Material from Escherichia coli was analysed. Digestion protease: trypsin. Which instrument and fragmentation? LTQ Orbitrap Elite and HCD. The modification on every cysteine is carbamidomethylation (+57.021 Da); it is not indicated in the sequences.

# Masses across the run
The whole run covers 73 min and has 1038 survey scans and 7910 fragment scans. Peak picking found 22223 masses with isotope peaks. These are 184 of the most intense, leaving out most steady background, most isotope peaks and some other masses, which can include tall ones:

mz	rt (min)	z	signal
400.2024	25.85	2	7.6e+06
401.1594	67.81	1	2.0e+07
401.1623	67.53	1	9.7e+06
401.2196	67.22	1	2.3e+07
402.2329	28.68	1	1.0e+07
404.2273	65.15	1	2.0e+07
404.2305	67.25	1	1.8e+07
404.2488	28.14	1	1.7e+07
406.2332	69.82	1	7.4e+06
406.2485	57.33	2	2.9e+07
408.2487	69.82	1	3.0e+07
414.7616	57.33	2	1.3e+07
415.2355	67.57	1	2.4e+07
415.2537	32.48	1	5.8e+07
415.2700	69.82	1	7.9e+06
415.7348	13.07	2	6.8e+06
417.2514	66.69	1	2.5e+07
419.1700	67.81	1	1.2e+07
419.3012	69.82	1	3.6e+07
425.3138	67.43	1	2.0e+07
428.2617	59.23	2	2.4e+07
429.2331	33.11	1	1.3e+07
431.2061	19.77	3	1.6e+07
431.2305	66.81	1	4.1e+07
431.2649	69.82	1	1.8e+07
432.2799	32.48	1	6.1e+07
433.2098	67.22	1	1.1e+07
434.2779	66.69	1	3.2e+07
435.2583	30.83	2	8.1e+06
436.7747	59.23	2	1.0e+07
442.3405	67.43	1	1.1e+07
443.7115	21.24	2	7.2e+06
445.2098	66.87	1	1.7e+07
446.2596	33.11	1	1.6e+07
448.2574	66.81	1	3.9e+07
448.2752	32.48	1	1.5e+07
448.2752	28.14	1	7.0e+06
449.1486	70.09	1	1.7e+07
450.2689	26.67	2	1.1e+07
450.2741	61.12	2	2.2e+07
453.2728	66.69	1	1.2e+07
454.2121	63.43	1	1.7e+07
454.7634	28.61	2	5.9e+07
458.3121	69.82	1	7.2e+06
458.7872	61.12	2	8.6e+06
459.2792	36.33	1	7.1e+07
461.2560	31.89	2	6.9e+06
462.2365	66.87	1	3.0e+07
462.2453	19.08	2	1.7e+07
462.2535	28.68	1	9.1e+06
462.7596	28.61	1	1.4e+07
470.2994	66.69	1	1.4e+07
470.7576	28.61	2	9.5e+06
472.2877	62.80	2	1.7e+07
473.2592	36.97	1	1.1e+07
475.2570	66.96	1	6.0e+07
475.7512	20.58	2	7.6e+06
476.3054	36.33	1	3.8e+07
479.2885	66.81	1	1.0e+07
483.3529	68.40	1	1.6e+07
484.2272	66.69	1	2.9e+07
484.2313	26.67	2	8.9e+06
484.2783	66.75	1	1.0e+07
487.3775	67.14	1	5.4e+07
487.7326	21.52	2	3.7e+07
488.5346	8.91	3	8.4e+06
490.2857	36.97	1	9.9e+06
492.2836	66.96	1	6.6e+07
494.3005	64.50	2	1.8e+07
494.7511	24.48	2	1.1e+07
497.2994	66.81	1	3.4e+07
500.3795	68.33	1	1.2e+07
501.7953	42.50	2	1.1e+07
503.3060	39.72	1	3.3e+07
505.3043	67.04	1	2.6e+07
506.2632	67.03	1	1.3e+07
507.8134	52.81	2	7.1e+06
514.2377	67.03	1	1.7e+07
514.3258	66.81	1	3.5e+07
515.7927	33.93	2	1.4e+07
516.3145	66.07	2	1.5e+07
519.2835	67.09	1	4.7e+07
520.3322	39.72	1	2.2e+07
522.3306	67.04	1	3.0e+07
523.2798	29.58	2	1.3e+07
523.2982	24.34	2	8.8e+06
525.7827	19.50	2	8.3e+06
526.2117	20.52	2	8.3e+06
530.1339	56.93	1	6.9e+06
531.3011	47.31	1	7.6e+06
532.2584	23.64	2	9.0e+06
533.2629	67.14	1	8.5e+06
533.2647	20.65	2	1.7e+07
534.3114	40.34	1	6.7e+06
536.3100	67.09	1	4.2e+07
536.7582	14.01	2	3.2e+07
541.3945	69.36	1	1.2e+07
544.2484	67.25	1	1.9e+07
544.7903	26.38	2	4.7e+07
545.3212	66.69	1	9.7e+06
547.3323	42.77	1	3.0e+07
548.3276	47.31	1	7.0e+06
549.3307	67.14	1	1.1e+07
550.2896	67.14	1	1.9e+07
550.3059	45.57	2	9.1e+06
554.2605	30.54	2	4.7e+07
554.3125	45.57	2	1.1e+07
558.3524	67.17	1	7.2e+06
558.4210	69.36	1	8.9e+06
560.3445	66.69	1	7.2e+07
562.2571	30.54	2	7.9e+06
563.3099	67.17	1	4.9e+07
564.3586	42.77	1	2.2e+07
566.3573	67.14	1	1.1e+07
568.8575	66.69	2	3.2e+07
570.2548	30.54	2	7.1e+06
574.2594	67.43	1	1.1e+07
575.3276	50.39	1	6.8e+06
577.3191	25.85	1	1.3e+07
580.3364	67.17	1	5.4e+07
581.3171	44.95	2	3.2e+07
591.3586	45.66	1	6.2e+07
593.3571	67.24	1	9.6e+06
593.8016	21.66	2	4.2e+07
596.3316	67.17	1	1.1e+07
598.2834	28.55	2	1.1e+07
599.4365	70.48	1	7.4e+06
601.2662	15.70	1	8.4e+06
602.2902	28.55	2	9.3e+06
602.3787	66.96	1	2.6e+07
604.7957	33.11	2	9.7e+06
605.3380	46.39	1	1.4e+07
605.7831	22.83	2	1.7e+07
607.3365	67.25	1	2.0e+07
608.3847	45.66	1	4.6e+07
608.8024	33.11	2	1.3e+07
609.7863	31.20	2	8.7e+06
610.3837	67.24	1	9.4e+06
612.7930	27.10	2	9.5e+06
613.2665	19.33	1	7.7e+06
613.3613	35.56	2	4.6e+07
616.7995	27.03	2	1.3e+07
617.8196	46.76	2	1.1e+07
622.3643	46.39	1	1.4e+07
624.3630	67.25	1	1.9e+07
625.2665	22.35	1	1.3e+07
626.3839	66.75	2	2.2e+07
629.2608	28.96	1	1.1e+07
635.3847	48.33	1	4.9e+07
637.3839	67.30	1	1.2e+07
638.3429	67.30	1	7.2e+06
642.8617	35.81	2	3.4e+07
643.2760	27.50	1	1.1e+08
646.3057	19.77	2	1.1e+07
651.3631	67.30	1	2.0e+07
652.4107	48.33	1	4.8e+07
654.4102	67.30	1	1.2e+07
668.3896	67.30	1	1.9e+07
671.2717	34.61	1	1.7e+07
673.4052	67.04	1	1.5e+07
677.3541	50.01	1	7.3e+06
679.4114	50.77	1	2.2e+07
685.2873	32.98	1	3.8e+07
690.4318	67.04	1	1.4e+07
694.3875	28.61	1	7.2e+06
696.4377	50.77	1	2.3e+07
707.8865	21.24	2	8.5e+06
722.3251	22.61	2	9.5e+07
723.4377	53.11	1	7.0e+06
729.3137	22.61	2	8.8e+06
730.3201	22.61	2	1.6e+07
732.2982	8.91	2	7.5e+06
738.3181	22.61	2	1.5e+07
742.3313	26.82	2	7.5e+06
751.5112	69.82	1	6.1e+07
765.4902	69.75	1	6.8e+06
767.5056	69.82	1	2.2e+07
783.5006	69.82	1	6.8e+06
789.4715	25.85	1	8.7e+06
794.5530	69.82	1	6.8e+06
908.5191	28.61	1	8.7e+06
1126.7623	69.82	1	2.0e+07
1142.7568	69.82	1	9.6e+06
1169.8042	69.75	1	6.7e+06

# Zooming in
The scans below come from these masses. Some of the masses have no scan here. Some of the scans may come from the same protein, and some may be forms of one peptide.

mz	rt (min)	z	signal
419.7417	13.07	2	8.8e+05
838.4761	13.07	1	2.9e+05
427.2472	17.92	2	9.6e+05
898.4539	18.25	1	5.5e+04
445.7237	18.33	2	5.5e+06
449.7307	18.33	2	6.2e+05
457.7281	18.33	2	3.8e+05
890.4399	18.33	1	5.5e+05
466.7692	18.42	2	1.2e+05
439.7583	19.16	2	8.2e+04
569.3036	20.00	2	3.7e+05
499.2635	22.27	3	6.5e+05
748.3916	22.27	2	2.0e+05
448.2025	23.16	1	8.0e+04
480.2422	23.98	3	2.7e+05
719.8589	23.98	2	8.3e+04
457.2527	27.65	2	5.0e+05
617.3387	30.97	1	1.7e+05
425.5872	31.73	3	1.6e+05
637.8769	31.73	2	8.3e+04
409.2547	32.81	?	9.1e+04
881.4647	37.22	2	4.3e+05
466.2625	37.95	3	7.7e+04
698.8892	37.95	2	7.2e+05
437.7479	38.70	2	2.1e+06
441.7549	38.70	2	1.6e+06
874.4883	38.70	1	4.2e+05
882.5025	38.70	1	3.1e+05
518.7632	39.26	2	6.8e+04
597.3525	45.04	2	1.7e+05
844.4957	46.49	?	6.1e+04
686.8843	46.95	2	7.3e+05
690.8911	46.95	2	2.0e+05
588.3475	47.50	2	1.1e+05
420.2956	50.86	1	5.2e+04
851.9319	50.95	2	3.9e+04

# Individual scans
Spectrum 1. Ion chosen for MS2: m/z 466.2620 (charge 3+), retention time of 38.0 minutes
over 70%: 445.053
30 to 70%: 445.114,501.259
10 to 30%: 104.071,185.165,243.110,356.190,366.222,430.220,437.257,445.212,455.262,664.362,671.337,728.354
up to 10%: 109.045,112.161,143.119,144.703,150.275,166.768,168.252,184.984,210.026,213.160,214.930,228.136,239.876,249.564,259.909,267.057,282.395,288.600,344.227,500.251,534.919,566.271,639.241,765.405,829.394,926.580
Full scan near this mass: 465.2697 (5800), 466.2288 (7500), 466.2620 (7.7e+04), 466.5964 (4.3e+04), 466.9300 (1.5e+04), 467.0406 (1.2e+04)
What each peak is:
430.22,y4
501.26,y5 +A
213.16,b2 +VI
455.26,b4 +NQ
366.22,y4-CH4SO
356.19,y8-NH3^2
437.26,b4-H2O
765.41,b8-H2O
185.17,a2
228.14,int GGL
ID: VINQLTGGLAGM[Oxidation]AK[Label:13C(6)15N(2)], 0.85 or anything else, 0.15

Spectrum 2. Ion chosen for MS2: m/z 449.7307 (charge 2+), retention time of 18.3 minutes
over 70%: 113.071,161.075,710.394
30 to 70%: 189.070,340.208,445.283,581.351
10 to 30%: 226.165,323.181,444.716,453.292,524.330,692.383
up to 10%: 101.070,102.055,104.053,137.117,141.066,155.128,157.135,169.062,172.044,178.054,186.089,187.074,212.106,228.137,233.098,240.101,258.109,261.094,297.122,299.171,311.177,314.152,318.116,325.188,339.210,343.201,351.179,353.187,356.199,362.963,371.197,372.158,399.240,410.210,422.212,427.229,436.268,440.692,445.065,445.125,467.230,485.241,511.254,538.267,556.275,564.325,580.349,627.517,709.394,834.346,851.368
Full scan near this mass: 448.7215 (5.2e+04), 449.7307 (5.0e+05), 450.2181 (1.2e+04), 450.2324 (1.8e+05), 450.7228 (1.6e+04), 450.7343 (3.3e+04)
What each peak is:
155.13,y1 +K[Label:13C(6)15N(2)]
226.17,y2 +A
340.21,y3 +N
453.29,y4 +I
524.33,y5 +A
581.35,y6 +G
710.39,y7 +E
189.07,b2 +GM
318.12,b3 +E
137.12,y1-H2O
323.18,y3-NH3
436.27,y4-NH3
564.33,y6-NH3
692.38,y7-H2O
161.08,a2
169.06,int EG-H2O
186.09,int NA
187.07,int EG
228.14,int IN
233.10,int ME-CO
240.10,int EGA-H2O
258.11,int EGA
261.09,int ME
299.17,int AIN
356.20,int GAIN
371.20,int EGAI
102.06,imm(E)
104.05,imm(M)
ID: GMEGAINAK[Label:13C(6)15N(2)], 0.99

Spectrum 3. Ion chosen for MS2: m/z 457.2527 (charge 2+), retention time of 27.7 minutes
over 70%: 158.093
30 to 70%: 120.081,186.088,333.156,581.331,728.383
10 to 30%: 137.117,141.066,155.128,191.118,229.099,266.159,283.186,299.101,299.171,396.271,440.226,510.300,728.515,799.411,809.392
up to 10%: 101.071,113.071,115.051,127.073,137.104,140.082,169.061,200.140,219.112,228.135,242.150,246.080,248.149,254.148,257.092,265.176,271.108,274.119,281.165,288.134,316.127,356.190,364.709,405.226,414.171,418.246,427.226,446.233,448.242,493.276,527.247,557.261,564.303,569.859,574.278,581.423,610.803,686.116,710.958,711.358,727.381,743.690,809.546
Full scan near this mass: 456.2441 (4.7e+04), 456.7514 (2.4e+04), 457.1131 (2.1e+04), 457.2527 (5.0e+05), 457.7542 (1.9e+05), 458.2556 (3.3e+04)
What each peak is:
155.13,y1 +K[Label:13C(6)15N(2)]
283.19,y2 +Q
396.27,y3 +L
364.71,y6^2 +FAN
186.09,b2 +NA
333.16,b3 +F
137.12,y1-H2O
265.18,y2-H2O
266.16,y2-NH3
169.06,b2-NH3
316.13,b3-NH3
158.09,a2
448.24,prec-H2O^2
191.12,int AF-CO
200.14,int NL-CO
219.11,int AF
228.14,int NL
242.15,int LQ
299.17,int ANL
356.19,int NLQ
427.23,int ANLQ
101.07,imm(Q)
120.08,imm(F)
ID: NAFANLQK[Label:13C(6)15N(2)], 0.99

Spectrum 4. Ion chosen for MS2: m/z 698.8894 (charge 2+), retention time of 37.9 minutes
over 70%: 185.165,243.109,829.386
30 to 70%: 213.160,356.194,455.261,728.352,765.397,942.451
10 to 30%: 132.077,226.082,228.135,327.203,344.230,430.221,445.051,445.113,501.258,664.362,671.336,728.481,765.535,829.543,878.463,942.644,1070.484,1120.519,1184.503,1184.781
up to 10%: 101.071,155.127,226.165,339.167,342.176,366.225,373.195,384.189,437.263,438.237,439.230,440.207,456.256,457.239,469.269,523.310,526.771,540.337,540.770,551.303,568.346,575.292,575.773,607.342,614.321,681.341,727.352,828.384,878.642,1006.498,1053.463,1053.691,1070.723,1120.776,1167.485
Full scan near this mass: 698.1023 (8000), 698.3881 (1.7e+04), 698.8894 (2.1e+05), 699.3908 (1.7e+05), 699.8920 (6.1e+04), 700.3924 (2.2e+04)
Same neutral mass as scan 1, in a different charge state and at about the same time. The peaks in common include scan 1's b2, b4, y4 and y5.
What each peak is:
155.13,y1 +K[Label:13C(6)15N(2)]
226.17,y2 +A
430.22,y4 +GM[Oxidation]
501.26,y5 +A
213.16,b2 +VI
327.20,b3 +N
455.26,b4 +Q
568.35,b5 +L
366.23,y4-CH4SO
437.26,y5-CH4SO
438.24,b4-NH3
185.17,a2
228.14,int GGL
356.19,int INQ
457.24,int NQLT
101.07,imm(Q)
ID: VINQLTGGLAGM[Oxidation]AK[Label:13C(6)15N(2)], 0.99

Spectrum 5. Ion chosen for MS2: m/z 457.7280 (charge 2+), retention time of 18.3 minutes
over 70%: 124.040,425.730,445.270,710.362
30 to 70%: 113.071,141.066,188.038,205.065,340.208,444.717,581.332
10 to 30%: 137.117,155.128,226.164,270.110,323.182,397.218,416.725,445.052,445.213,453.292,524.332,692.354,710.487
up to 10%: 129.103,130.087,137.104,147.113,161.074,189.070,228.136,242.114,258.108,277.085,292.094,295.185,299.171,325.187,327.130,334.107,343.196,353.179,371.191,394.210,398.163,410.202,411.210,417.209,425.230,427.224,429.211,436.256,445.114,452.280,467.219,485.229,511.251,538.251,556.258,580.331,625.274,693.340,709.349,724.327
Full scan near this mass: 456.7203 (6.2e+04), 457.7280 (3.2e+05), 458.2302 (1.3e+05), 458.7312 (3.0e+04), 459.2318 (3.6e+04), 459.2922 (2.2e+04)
Compared with scan 2, this peptide measures about 15.99 Da heavier. Shared peaks include scan 2's y1, y2, y3, y4 and y5. Shifted by that mass: that scan's b2 to 205.07, b3 to 334.11.
What each peak is:
155.13,y1 +K[Label:13C(6)15N(2)]
226.16,y2 +A
340.21,y3 +N
453.29,y4 +I
524.33,y5 +A
205.07,b2 +GM[Oxidation]
334.11,b3 +E
137.12,y1-H2O
323.18,y3-NH3
141.07,b2-CH4SO
270.11,b3-CH4SO
327.13,b4-CH4SO
398.16,b5-CH4SO
511.25,b6-CH4SO
425.73,prec-CH4SO^2
258.11,int EGA
299.17,int AIN
371.19,int EGAI
ID: GM[Oxidation]EGAINAK[Label:13C(6)15N(2)], 0.99

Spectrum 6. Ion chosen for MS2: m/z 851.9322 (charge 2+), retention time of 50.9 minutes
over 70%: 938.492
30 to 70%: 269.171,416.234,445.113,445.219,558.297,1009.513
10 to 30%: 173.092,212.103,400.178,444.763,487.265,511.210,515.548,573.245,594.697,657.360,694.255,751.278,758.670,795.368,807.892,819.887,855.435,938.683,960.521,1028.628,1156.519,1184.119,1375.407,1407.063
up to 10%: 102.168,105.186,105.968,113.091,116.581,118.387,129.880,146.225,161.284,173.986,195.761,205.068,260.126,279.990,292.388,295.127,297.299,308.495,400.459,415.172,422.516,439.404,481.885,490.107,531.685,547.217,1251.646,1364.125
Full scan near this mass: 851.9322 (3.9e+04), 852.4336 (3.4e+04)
What each peak is:
269.17,y3 +GGK[Label:13C(6)15N(2)]
416.23,y4 +F
487.27,y5 +A
558.30,y6 +A
657.36,y7 +V
173.09,b2 +AT
547.22,b6
694.26,b7 +M[Oxidation]
807.89,y17-NH3^2
212.10,b3-H2O
400.18,b5-H2O
ID: ATGTSEM[Oxidation]APALVAAFGGK[Label:13C(6)15N(2)], 0.90

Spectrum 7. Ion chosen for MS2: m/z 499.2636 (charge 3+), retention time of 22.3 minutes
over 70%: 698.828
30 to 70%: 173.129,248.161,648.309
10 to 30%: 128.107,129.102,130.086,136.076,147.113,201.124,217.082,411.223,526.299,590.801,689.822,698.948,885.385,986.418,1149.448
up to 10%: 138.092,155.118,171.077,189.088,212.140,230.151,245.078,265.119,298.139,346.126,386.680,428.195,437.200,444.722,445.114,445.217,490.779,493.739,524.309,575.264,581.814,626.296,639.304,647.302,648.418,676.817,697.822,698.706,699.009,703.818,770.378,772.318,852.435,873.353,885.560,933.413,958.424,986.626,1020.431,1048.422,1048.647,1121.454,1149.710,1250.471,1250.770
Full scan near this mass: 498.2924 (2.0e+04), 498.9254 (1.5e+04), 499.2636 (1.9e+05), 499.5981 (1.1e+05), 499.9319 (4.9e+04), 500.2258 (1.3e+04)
What each peak is:
147.11,y1 +K
248.16,y2 +T
411.22,y3 +Y
524.31,y4 +L
490.78,y8^2
526.30,y9^2 +A
201.12,b2 +VT
129.10,y1-H2O
130.09,y1-NH3
230.15,y2-H2O
581.81,y10-H2O^2
298.14,b3-H2O
173.13,a2
189.09,int TD-CO
217.08,int TD
245.08,int DE
265.12,int YT
346.13,int TDE
136.08,imm(Y)
ID: VTDEAQRTALYTK, 0.99

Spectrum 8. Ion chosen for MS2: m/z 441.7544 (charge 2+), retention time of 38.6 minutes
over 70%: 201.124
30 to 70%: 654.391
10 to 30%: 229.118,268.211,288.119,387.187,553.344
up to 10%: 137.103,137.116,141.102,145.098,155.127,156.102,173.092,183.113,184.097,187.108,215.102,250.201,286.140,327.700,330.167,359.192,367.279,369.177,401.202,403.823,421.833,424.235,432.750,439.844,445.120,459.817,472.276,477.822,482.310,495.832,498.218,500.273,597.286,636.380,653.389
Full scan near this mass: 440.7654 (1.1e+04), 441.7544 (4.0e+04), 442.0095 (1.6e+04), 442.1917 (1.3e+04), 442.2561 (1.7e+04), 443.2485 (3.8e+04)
What each peak is:
155.13,y1 +K[Label:13C(6)15N(2)]
268.21,y2 +L
367.28,y3 +V
482.31,y4 +D
553.34,y5 +A
654.39,y6 +T
327.70,y6^2
229.12,b2 +DI
330.17,b3 +T
401.20,b4 +A
137.12,y1-H2O
250.20,y2-H2O
636.38,y6-H2O
498.22,b5-H2O
597.29,b6-H2O
201.12,a2
432.75,prec-H2O^2
145.10,int TA-CO
173.09,int TA
187.11,int DV-CO
215.10,int DV
286.14,int ADV
288.12,int TAD
387.19,int TADV
ID: DITADVLK[Label:13C(6)15N(2)], 0.99

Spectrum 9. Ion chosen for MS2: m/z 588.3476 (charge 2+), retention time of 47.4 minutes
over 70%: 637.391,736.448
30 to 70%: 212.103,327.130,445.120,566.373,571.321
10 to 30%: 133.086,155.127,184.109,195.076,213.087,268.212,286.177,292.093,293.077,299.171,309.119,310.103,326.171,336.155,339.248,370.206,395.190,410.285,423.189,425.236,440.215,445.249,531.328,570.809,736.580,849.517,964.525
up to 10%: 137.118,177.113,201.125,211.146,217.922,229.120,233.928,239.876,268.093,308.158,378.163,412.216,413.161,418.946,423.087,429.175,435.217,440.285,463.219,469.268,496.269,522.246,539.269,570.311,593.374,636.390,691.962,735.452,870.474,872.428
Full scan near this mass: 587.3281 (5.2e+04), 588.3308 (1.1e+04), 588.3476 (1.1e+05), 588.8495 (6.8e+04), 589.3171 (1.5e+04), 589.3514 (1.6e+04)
What each peak is:
155.13,y1 +K[Label:13C(6)15N(2)]
268.21,y2 +L
339.25,y3 +A
410.29,y4 +A
566.37,y6 +GV
531.33,y11^2
212.10,b2 +NP
327.13,b3 +D
440.22,b4 +I
137.12,y1-H2O
195.08,b2-NH3
309.12,b3-H2O
310.10,b3-NH3
423.19,b4-NH3
184.11,a2
412.22,a4
201.13,int DI-CO
213.09,int PD
229.12,int DI
299.17,int AGVA
326.17,int PDI
425.24,int PDIV
ID: NPDIVAGVAALK[Label:13C(6)15N(2)], 0.99

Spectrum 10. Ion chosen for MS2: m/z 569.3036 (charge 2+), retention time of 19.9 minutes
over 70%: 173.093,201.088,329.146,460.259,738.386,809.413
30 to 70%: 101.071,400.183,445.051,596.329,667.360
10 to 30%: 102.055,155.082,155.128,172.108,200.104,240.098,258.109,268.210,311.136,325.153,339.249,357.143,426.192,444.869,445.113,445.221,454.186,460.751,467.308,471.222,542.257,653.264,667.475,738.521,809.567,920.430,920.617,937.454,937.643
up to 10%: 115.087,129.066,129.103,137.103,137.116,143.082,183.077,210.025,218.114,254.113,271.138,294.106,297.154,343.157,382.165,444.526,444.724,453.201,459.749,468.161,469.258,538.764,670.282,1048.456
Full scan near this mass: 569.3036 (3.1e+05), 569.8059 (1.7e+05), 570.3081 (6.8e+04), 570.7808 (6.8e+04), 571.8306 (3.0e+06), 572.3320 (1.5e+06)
What each peak is:
155.13,y1 +K[Label:13C(6)15N(2)]
268.21,y2 +L
339.25,y3 +A
467.31,y4 +Q
201.09,b2 +AE
329.15,b3 +Q
400.18,b4 +A
471.22,b5 +A
542.26,b6 +A
137.12,y1-H2O
460.26,y9-H2O^2
460.75,y9-NH3^2
183.08,b2-H2O
311.14,b3-H2O
173.09,a2
115.09,int AA-CO
143.08,int AA
172.11,int QA-CO
200.10,int QA
240.10,int EQ-H2O
258.11,int EQ
271.14,int QAA
343.16,int AAAE
101.07,imm(Q)
102.06,imm(E)
ID: AEQAAAEQALK[Label:13C(6)15N(2)], 0.99

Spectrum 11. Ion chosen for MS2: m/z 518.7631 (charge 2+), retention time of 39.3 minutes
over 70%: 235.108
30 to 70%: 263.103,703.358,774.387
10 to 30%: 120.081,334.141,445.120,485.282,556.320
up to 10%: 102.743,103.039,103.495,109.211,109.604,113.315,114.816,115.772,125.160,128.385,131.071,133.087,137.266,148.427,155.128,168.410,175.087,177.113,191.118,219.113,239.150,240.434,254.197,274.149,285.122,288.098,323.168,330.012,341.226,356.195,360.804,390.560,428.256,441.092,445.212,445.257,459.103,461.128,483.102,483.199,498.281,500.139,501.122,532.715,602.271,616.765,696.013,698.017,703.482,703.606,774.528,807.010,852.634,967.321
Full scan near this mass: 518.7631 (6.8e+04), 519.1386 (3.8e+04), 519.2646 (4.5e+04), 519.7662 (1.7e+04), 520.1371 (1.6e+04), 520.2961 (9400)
What each peak is:
155.13,y1 +K[Label:13C(6)15N(2)]
254.20,y2 +V
341.23,y3 +S
428.26,y4 +S
485.28,y5 +G
556.32,y6 +A
263.10,b2 +DF
334.14,b3 +A
235.11,a2
191.12,int FA-CO
219.11,int FA
120.08,imm(F)
ID: DFAFAGSSVK[Label:13C(6)15N(2)], 0.99

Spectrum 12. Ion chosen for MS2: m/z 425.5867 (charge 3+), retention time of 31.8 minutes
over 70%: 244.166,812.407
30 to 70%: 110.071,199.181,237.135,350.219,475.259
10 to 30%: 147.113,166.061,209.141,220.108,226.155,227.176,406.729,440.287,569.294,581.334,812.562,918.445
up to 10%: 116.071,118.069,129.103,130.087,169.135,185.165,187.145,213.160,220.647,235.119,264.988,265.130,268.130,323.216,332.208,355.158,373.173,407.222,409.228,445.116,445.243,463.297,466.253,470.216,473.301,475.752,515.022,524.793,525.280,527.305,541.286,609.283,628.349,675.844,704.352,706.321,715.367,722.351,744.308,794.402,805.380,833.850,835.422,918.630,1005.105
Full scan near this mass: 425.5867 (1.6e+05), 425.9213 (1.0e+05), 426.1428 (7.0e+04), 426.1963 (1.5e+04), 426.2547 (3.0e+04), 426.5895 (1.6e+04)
What each peak is:
147.11,y1 +K
244.17,y2 +P
440.29,y4 +PV
220.65,y4^2
406.73,y8^2
475.26,y9^2 +H
524.79,y10^2 +V
581.33,y11^2 +L
227.18,b2 +LL
129.10,y1-H2O
130.09,y1-NH3
226.16,y2-H2O
466.25,y9-H2O^2
409.23,b8-H2O^2
199.18,a2
185.17,int LV-CO
209.14,int VH-CO
213.16,int LV
235.12,int HP
237.14,int VH
350.22,int LVH
373.17,int PSTS
569.29,int PSTSPV
110.07,imm(H)
ID: LLVHPSTSPVPK, 0.99

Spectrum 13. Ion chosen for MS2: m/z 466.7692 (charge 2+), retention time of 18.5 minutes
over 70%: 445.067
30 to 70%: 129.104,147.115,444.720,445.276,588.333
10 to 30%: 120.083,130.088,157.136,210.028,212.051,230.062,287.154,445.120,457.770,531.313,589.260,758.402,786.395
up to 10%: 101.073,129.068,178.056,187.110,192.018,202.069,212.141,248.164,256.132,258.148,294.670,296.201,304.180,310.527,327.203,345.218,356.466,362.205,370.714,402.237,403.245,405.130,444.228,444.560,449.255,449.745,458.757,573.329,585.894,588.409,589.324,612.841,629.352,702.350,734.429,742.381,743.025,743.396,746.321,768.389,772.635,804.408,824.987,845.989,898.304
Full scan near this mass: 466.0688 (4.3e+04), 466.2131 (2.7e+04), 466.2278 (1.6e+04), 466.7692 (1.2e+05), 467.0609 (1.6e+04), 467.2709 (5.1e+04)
What each peak is:
147.12,y1 +K
248.16,y2 +T
345.22,y3 +P
402.24,y4 +G
304.18,b2 +FR
403.25,b3 +V
531.31,b4 +Q
588.33,b5 +G
294.67,b5^2
129.10,y1-H2O
130.09,y1-NH3
327.20,y3-H2O
287.15,b2-NH3
457.77,prec-H2O^2
256.13,int GPT
101.07,imm(Q)
120.08,imm(F)
ID: FRVQGPTK, 0.99

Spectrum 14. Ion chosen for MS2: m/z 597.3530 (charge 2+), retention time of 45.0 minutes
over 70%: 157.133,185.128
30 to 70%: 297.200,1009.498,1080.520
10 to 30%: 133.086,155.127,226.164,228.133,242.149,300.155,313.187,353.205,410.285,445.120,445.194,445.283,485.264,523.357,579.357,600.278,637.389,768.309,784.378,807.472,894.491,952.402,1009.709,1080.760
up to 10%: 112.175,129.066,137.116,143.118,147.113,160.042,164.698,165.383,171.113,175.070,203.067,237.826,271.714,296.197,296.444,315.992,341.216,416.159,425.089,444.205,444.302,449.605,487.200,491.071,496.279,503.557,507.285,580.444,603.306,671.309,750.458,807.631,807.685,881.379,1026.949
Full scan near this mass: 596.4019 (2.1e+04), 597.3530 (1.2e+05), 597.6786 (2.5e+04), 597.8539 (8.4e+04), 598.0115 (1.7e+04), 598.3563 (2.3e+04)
What each peak is:
155.13,y1 +K[Label:13C(6)15N(2)]
226.16,y2 +A
297.20,y3 +A
410.29,y4 +I
185.13,b2 +LA
300.16,b3 +D
444.21,b5 +SG
137.12,y1-H2O
496.28,y10-H2O^2
157.13,a2
341.22,int LNI
ID: LADSGLNIIAAK[Label:13C(6)15N(2)], 0.99

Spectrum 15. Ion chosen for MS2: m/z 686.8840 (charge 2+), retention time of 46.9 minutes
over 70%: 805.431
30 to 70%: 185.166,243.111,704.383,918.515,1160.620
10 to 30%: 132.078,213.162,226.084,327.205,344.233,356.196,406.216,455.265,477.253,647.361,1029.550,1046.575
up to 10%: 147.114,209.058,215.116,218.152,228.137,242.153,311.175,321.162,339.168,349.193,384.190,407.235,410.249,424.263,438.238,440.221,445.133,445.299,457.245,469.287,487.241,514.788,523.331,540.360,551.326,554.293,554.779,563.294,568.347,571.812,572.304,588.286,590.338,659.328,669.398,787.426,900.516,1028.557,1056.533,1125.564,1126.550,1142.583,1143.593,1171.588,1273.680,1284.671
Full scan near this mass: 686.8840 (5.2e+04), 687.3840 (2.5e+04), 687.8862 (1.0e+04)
Relative to scan 1, the neutral mass is about 24.01 Da lighter. Shared peaks include scan 1's b2 and b4. Moved by the same mass: that scan's y4 to 406.22, y5 to 477.25.
What each peak is:
147.11,y1 +K
218.15,y2 +A
349.19,y3 +M
406.22,y4 +G
477.25,y5 +A
590.34,y6 +L
647.36,y7 +G
704.38,y8 +G
805.43,y9 +T
918.52,y10 +L
1046.58,y11 +Q
1160.62,y12 +N
213.16,b2 +VI
327.21,b3 +N
455.27,b4 +Q
568.35,b5 +L
669.40,b6 +T
787.43,y9-H2O
1028.56,y11-H2O
1029.55,y11-NH3
514.79,y11-H2O^2
1143.59,y12-NH3
571.81,y12-H2O^2
572.30,y12-NH3^2
438.24,b4-NH3
551.33,b5-NH3
185.17,a2
540.36,a5
215.12,int NQ-CO
228.14,int IN
242.15,int QL
243.11,int NQ
356.20,int INQ
457.25,int NQLT
469.29,int INQL
ID: VINQLTGGLAGMAK, 0.99

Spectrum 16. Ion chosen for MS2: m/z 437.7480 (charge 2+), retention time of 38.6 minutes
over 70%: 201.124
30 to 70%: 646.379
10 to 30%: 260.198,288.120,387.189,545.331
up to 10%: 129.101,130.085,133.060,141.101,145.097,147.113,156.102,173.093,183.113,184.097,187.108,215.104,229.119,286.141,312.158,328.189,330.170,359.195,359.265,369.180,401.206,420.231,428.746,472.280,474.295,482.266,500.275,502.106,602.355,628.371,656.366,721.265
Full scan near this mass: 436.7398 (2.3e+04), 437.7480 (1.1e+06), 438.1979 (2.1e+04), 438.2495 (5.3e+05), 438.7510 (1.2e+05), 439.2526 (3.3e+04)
Relative to scan 8, this peptide measures about 8.01 Da lighter. The peaks in common include that scan's b2, b3 and b4. Moved by the same mass: scan 8's y1 to 147.11, y2 to 260.20, y3 to 359.27, y4 to 474.30, y5 to 545.33.
What each peak is:
147.11,y1 +K
260.20,y2 +L
359.27,y3 +V
474.30,y4 +D
545.33,y5 +A
646.38,y6 +T
229.12,b2 +DI
330.17,b3 +T
401.21,b4 +A
129.10,y1-H2O
130.09,y1-NH3
628.37,y6-H2O
312.16,b3-H2O
201.12,a2
428.75,prec-H2O^2
145.10,int TA-CO
173.09,int TA
187.11,int DV-CO
215.10,int DV
286.14,int ADV
288.12,int TAD
328.19,int DVL
387.19,int TADV
ID: DITADVLK, 0.99

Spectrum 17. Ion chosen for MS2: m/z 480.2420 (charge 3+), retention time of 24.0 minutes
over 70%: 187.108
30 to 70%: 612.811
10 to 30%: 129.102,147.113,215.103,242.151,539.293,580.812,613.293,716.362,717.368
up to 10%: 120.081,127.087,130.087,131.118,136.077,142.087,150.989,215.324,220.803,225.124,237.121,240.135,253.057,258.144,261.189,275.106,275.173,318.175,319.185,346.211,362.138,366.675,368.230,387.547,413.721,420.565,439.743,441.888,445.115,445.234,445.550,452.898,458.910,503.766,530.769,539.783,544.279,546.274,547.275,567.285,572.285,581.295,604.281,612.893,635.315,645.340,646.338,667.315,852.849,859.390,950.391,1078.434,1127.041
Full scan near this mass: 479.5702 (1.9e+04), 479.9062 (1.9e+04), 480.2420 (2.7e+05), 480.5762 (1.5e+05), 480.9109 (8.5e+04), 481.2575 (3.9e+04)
What each peak is:
147.11,y1 +K
275.17,y2 +Q
346.21,y3 +A
439.74,y7^2
503.77,y8^2 +Q
539.29,y9^2 +A
612.81,y10^2 +M[Oxidation]
215.10,b2 +DV
362.14,b3 +M[Oxidation]
129.10,y1-H2O
130.09,y1-NH3
258.14,y2-NH3
580.81,y10-CH4SO^2
187.11,a2
458.91,prec-CH4SO^3
120.08,imm(F)
ID: DVM[Oxidation]AQRQTFAQK, 0.99

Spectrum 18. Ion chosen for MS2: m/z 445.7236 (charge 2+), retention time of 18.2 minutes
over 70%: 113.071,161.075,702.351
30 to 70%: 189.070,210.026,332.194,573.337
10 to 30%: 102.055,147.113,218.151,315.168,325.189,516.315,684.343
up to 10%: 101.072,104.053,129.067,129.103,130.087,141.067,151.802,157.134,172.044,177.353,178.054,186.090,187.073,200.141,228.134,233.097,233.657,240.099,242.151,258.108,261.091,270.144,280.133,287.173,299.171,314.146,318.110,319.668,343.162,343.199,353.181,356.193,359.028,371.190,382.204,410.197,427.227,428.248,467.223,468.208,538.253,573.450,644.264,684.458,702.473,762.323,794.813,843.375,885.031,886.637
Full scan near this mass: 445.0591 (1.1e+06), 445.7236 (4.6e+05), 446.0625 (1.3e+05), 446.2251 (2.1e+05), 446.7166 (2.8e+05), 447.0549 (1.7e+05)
Against scan 2, this peptide measures about 8.01 Da lighter. The peaks in common include that scan's b2 and b3. Shifted by that mass: scan 2's y1 to 147.11, y2 to 218.15, y3 to 332.19, y5 to 516.32, y6 to 573.34.
What each peak is:
147.11,y1 +K
218.15,y2 +A
332.19,y3 +N
516.32,y5 +AI
573.34,y6 +G
287.17,y6^2
189.07,b2 +GM
318.11,b3 +E
129.10,y1-H2O
130.09,y1-NH3
200.14,y2-H2O
315.17,y3-NH3
428.25,y4-NH3
161.08,a2
101.07,int GA-CO
129.07,int GA
186.09,int NA
187.07,int EG
228.13,int IN
233.10,int ME-CO
240.10,int EGA-H2O
242.15,int GAI
258.11,int EGA
261.09,int ME
299.17,int AIN
356.19,int GAIN
371.19,int EGAI
102.06,imm(E)
104.05,imm(M)
ID: GMEGAINAK, 0.99

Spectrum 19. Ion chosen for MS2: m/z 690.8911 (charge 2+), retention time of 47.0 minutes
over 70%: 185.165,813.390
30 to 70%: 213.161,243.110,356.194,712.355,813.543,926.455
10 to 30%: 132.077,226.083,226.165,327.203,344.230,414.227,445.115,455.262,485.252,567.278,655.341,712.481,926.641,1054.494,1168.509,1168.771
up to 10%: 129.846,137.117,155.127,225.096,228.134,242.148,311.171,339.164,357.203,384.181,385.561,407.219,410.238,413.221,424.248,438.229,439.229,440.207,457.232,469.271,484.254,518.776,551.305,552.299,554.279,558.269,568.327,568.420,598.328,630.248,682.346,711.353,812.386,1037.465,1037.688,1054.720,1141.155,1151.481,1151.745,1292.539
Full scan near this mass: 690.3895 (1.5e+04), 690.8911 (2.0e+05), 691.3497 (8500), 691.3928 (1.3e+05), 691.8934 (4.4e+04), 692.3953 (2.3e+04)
Against scan 15, this peptide measures about 8.01 Da heavier. Recurring here: that scan's b2, b3 and b4. Moved by the same mass: scan 15's y1 to 155.13, y2 to 226.17, y3 to 357.20, y4 to 414.23.
What each peak is:
155.13,y1 +K[Label:13C(6)15N(2)]
226.17,y2 +A
357.20,y3 +M
414.23,y4 +G
485.25,y5 +A
407.22,y9^2
213.16,b2 +VI
327.20,b3 +N
455.26,b4 +Q
568.33,b5 +L
137.12,y1-H2O
518.78,y11-H2O^2
438.23,b4-NH3
551.31,b5-NH3
185.17,a2
228.13,int GGL
242.15,int GLA
356.19,int INQ
469.27,int INQL
ID: VINQLTGGLAGMAK[Label:13C(6)15N(2)], 0.99

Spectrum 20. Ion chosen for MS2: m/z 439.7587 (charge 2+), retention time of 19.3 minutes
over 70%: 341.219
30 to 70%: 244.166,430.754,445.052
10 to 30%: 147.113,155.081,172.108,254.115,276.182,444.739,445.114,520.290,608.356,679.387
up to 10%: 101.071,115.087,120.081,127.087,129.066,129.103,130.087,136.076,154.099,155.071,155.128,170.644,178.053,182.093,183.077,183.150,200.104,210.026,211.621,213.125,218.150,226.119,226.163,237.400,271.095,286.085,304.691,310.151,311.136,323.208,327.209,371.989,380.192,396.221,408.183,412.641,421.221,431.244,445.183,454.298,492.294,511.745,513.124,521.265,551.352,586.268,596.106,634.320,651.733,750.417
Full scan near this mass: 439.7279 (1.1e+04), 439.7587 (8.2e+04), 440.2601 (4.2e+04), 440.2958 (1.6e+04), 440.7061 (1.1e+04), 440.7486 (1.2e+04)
What each peak is:
147.11,y1 +K
244.17,y2 +P
341.22,y3 +P
454.30,y4 +L
551.35,y5 +P
276.18,y5^2
304.69,y6^2 +G
200.10,b2 +QA
129.10,y1-H2O
130.09,y1-NH3
323.21,y3-H2O
182.09,b2-H2O
183.08,b2-NH3
254.12,b3-NH3
310.15,b4-H2O
311.14,b4-NH3
408.18,b5-NH3
520.29,b6-H2O
521.27,b6-NH3
101.07,a1
172.11,a2
430.75,prec-H2O^2
431.24,prec-NH3^2
127.09,int GP-CO
129.07,int AG
155.08,int GP
226.12,int AGP
ID: QAAGPLPPK, 0.99

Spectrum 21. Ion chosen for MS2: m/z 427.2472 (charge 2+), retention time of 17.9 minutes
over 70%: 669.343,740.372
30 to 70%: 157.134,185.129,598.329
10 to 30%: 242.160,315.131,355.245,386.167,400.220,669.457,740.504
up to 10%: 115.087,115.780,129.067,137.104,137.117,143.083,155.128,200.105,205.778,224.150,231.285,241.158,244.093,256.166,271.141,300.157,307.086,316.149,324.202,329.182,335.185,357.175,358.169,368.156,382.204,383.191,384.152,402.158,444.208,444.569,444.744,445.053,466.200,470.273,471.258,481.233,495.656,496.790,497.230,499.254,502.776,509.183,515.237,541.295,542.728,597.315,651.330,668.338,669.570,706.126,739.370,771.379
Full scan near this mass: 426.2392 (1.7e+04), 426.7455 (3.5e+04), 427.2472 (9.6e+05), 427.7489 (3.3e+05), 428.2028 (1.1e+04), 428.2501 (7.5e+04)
What each peak is:
155.13,y1 +K[Label:13C(6)15N(2)]
242.16,y2 +S
355.25,y3 +I
470.27,y4 +D
598.33,y6 +GA
335.19,y7^2 +A
185.13,b2 +IA
256.17,b3 +A
499.25,b6 +GAD
137.12,y1-H2O
224.15,y2-H2O
481.23,b6-H2O
157.13,a2
471.26,a6
115.09,int AA-CO
129.07,int AG
143.08,int AA
200.11,int AAG
244.09,int GAD
271.14,int AAGA
300.16,int ADI
315.13,int AGAD
316.15,int DIS
357.18,int GADI
ID: IAAGADISK[Label:13C(6)15N(2)], 0.99

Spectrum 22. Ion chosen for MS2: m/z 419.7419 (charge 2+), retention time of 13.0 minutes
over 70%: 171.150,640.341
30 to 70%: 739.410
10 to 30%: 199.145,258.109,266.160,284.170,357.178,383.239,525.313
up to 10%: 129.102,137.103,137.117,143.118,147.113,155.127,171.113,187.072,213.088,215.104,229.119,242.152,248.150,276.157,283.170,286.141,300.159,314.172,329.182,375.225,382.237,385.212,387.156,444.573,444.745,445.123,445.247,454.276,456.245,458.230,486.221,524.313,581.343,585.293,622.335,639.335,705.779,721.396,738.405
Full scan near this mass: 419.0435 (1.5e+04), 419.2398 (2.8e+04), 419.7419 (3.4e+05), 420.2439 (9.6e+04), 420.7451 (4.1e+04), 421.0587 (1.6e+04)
What each peak is:
155.13,y1 +K[Label:13C(6)15N(2)]
284.17,y2 +E
383.24,y3 +V
454.28,y4 +A
525.31,y5 +A
640.34,y6 +D
739.41,y7 +V
199.15,b2 +VV
314.17,b3 +D
385.21,b4 +A
456.25,b5 +A
137.12,y1-H2O
266.16,y2-H2O
622.34,y6-H2O
721.40,y7-H2O
171.15,a2
143.12,int AV-CO
171.11,int AV
187.07,int DA
215.10,int VD
229.12,int VE
242.15,int AAV
258.11,int DAA
286.14,int VDA
300.16,int AVE
357.18,int VDAA
ID: VVDAAVEK[Label:13C(6)15N(2)], 0.99

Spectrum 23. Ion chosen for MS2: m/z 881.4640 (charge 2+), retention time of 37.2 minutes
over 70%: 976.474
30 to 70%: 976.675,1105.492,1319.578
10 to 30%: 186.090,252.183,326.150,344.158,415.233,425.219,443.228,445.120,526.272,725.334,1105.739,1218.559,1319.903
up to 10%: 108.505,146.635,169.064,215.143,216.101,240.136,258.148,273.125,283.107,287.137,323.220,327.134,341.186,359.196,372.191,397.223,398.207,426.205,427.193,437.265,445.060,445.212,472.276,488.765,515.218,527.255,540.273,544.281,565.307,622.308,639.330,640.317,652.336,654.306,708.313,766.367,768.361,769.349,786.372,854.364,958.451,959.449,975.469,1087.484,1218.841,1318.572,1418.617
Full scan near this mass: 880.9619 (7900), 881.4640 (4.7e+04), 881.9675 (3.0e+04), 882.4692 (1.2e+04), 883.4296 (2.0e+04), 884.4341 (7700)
What each peak is:
252.18,y2 +PK[Label:13C(6)15N(2)]
323.22,y3 +A
437.27,y4 +N
565.31,y5 +Q
652.34,y6 +S
488.77,y9^2 +PIN
186.09,b2 +AN
287.14,b3 +T
344.16,b4 +G
443.23,b5 +V
544.28,b6 +T
169.06,b2-NH3
326.15,b4-H2O
327.13,b4-NH3
425.22,b5-H2O
426.21,b5-NH3
526.27,b6-H2O
527.26,b6-NH3
640.32,b7-NH3
415.23,a5
240.14,int TGV-H2O
258.15,int TGV
273.13,int NTG
359.20,int TGVT
372.19,int NTGV
540.27,int PINSQ
ID: ANTGVTLEPINSQNAPK[Label:13C(6)15N(2)], 0.99

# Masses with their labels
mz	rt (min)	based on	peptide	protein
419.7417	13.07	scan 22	VVDAAVEK[Label:13C(6)15N(2)]	icd
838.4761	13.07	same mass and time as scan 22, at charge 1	VVDAAVEK[Label:13C(6)15N(2)]	icd
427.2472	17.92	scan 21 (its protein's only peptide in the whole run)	IAAGADISK[Label:13C(6)15N(2)]	hupB (rests on one peptide)
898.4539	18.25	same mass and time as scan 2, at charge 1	GMEGAINAK[Label:13C(6)15N(2)]	icd
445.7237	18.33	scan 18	GMEGAINAK	icd
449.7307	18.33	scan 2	GMEGAINAK[Label:13C(6)15N(2)]	icd
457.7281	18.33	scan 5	GM[Oxidation]EGAINAK[Label:13C(6)15N(2)]	icd
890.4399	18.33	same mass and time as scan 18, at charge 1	GMEGAINAK	icd
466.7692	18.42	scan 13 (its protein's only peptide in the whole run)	FRVQGPTK	murA (rests on one peptide)
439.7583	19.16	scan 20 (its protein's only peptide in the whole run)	QAAGPLPPK	otsA (rests on one peptide)
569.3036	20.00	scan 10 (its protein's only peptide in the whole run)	AEQAAAEQALK[Label:13C(6)15N(2)]	rnc (rests on one peptide)
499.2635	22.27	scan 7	VTDEAQRTALYTK	oppA
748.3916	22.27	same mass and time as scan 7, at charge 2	VTDEAQRTALYTK	oppA
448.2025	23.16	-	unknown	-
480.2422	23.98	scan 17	DVM[Oxidation]AQRQTFAQK	skp
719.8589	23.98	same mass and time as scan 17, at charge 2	DVM[Oxidation]AQRQTFAQK	skp
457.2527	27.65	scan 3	NAFANLQK[Label:13C(6)15N(2)]	ptsG
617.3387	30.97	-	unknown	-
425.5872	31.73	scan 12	LLVHPSTSPVPK	oppA
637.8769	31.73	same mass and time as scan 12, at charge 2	LLVHPSTSPVPK	oppA
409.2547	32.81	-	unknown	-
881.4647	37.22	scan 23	ANTGVTLEPINSQNAPK[Label:13C(6)15N(2)]	gadC
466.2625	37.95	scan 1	VINQLTGGLAGM[Oxidation]AK[Label:13C(6)15N(2)]	lpdA
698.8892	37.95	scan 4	VINQLTGGLAGM[Oxidation]AK[Label:13C(6)15N(2)]	lpdA
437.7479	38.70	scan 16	DITADVLK	skp
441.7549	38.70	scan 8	DITADVLK[Label:13C(6)15N(2)]	skp
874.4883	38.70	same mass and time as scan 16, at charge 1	DITADVLK	skp
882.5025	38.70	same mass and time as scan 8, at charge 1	DITADVLK[Label:13C(6)15N(2)]	skp
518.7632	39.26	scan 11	DFAFAGSSVK[Label:13C(6)15N(2)]	argT
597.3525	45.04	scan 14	LADSGLNIIAAK[Label:13C(6)15N(2)]	sucC
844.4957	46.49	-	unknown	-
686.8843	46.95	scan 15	VINQLTGGLAGMAK	lpdA
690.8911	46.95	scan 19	VINQLTGGLAGMAK[Label:13C(6)15N(2)]	lpdA
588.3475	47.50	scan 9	NPDIVAGVAALK[Label:13C(6)15N(2)]	coaBC
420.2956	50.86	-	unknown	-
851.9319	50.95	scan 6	ATGTSEM[Oxidation]APALVAAFGGK[Label:13C(6)15N(2)]	ptsG

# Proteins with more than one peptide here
- Scans 2, 5, 18 and 22: 2 peptides of Isocitrate dehydrogenase [NADP] (icd, P08200). These scans cover residues 48-55 and 379-387 of its 416 residues.
- Scans 3 and 6: 2 peptides of PTS system glucose-specific EIICB component (ptsG, P69788). These scans cover residues 4-11 and 395-412 of its 477 residues.
- Scans 7 and 12: 2 peptides of Periplasmic oligopeptide-binding protein OppA (oppA, P23843). These scans cover residues 184-195 and 482-494 of its 543 residues.
- Scans 8, 16 and 17: 2 peptides of Chaperone protein Skp (skp, P0AEU9). These scans cover residues 86-97 and 151-158 of its 161 residues.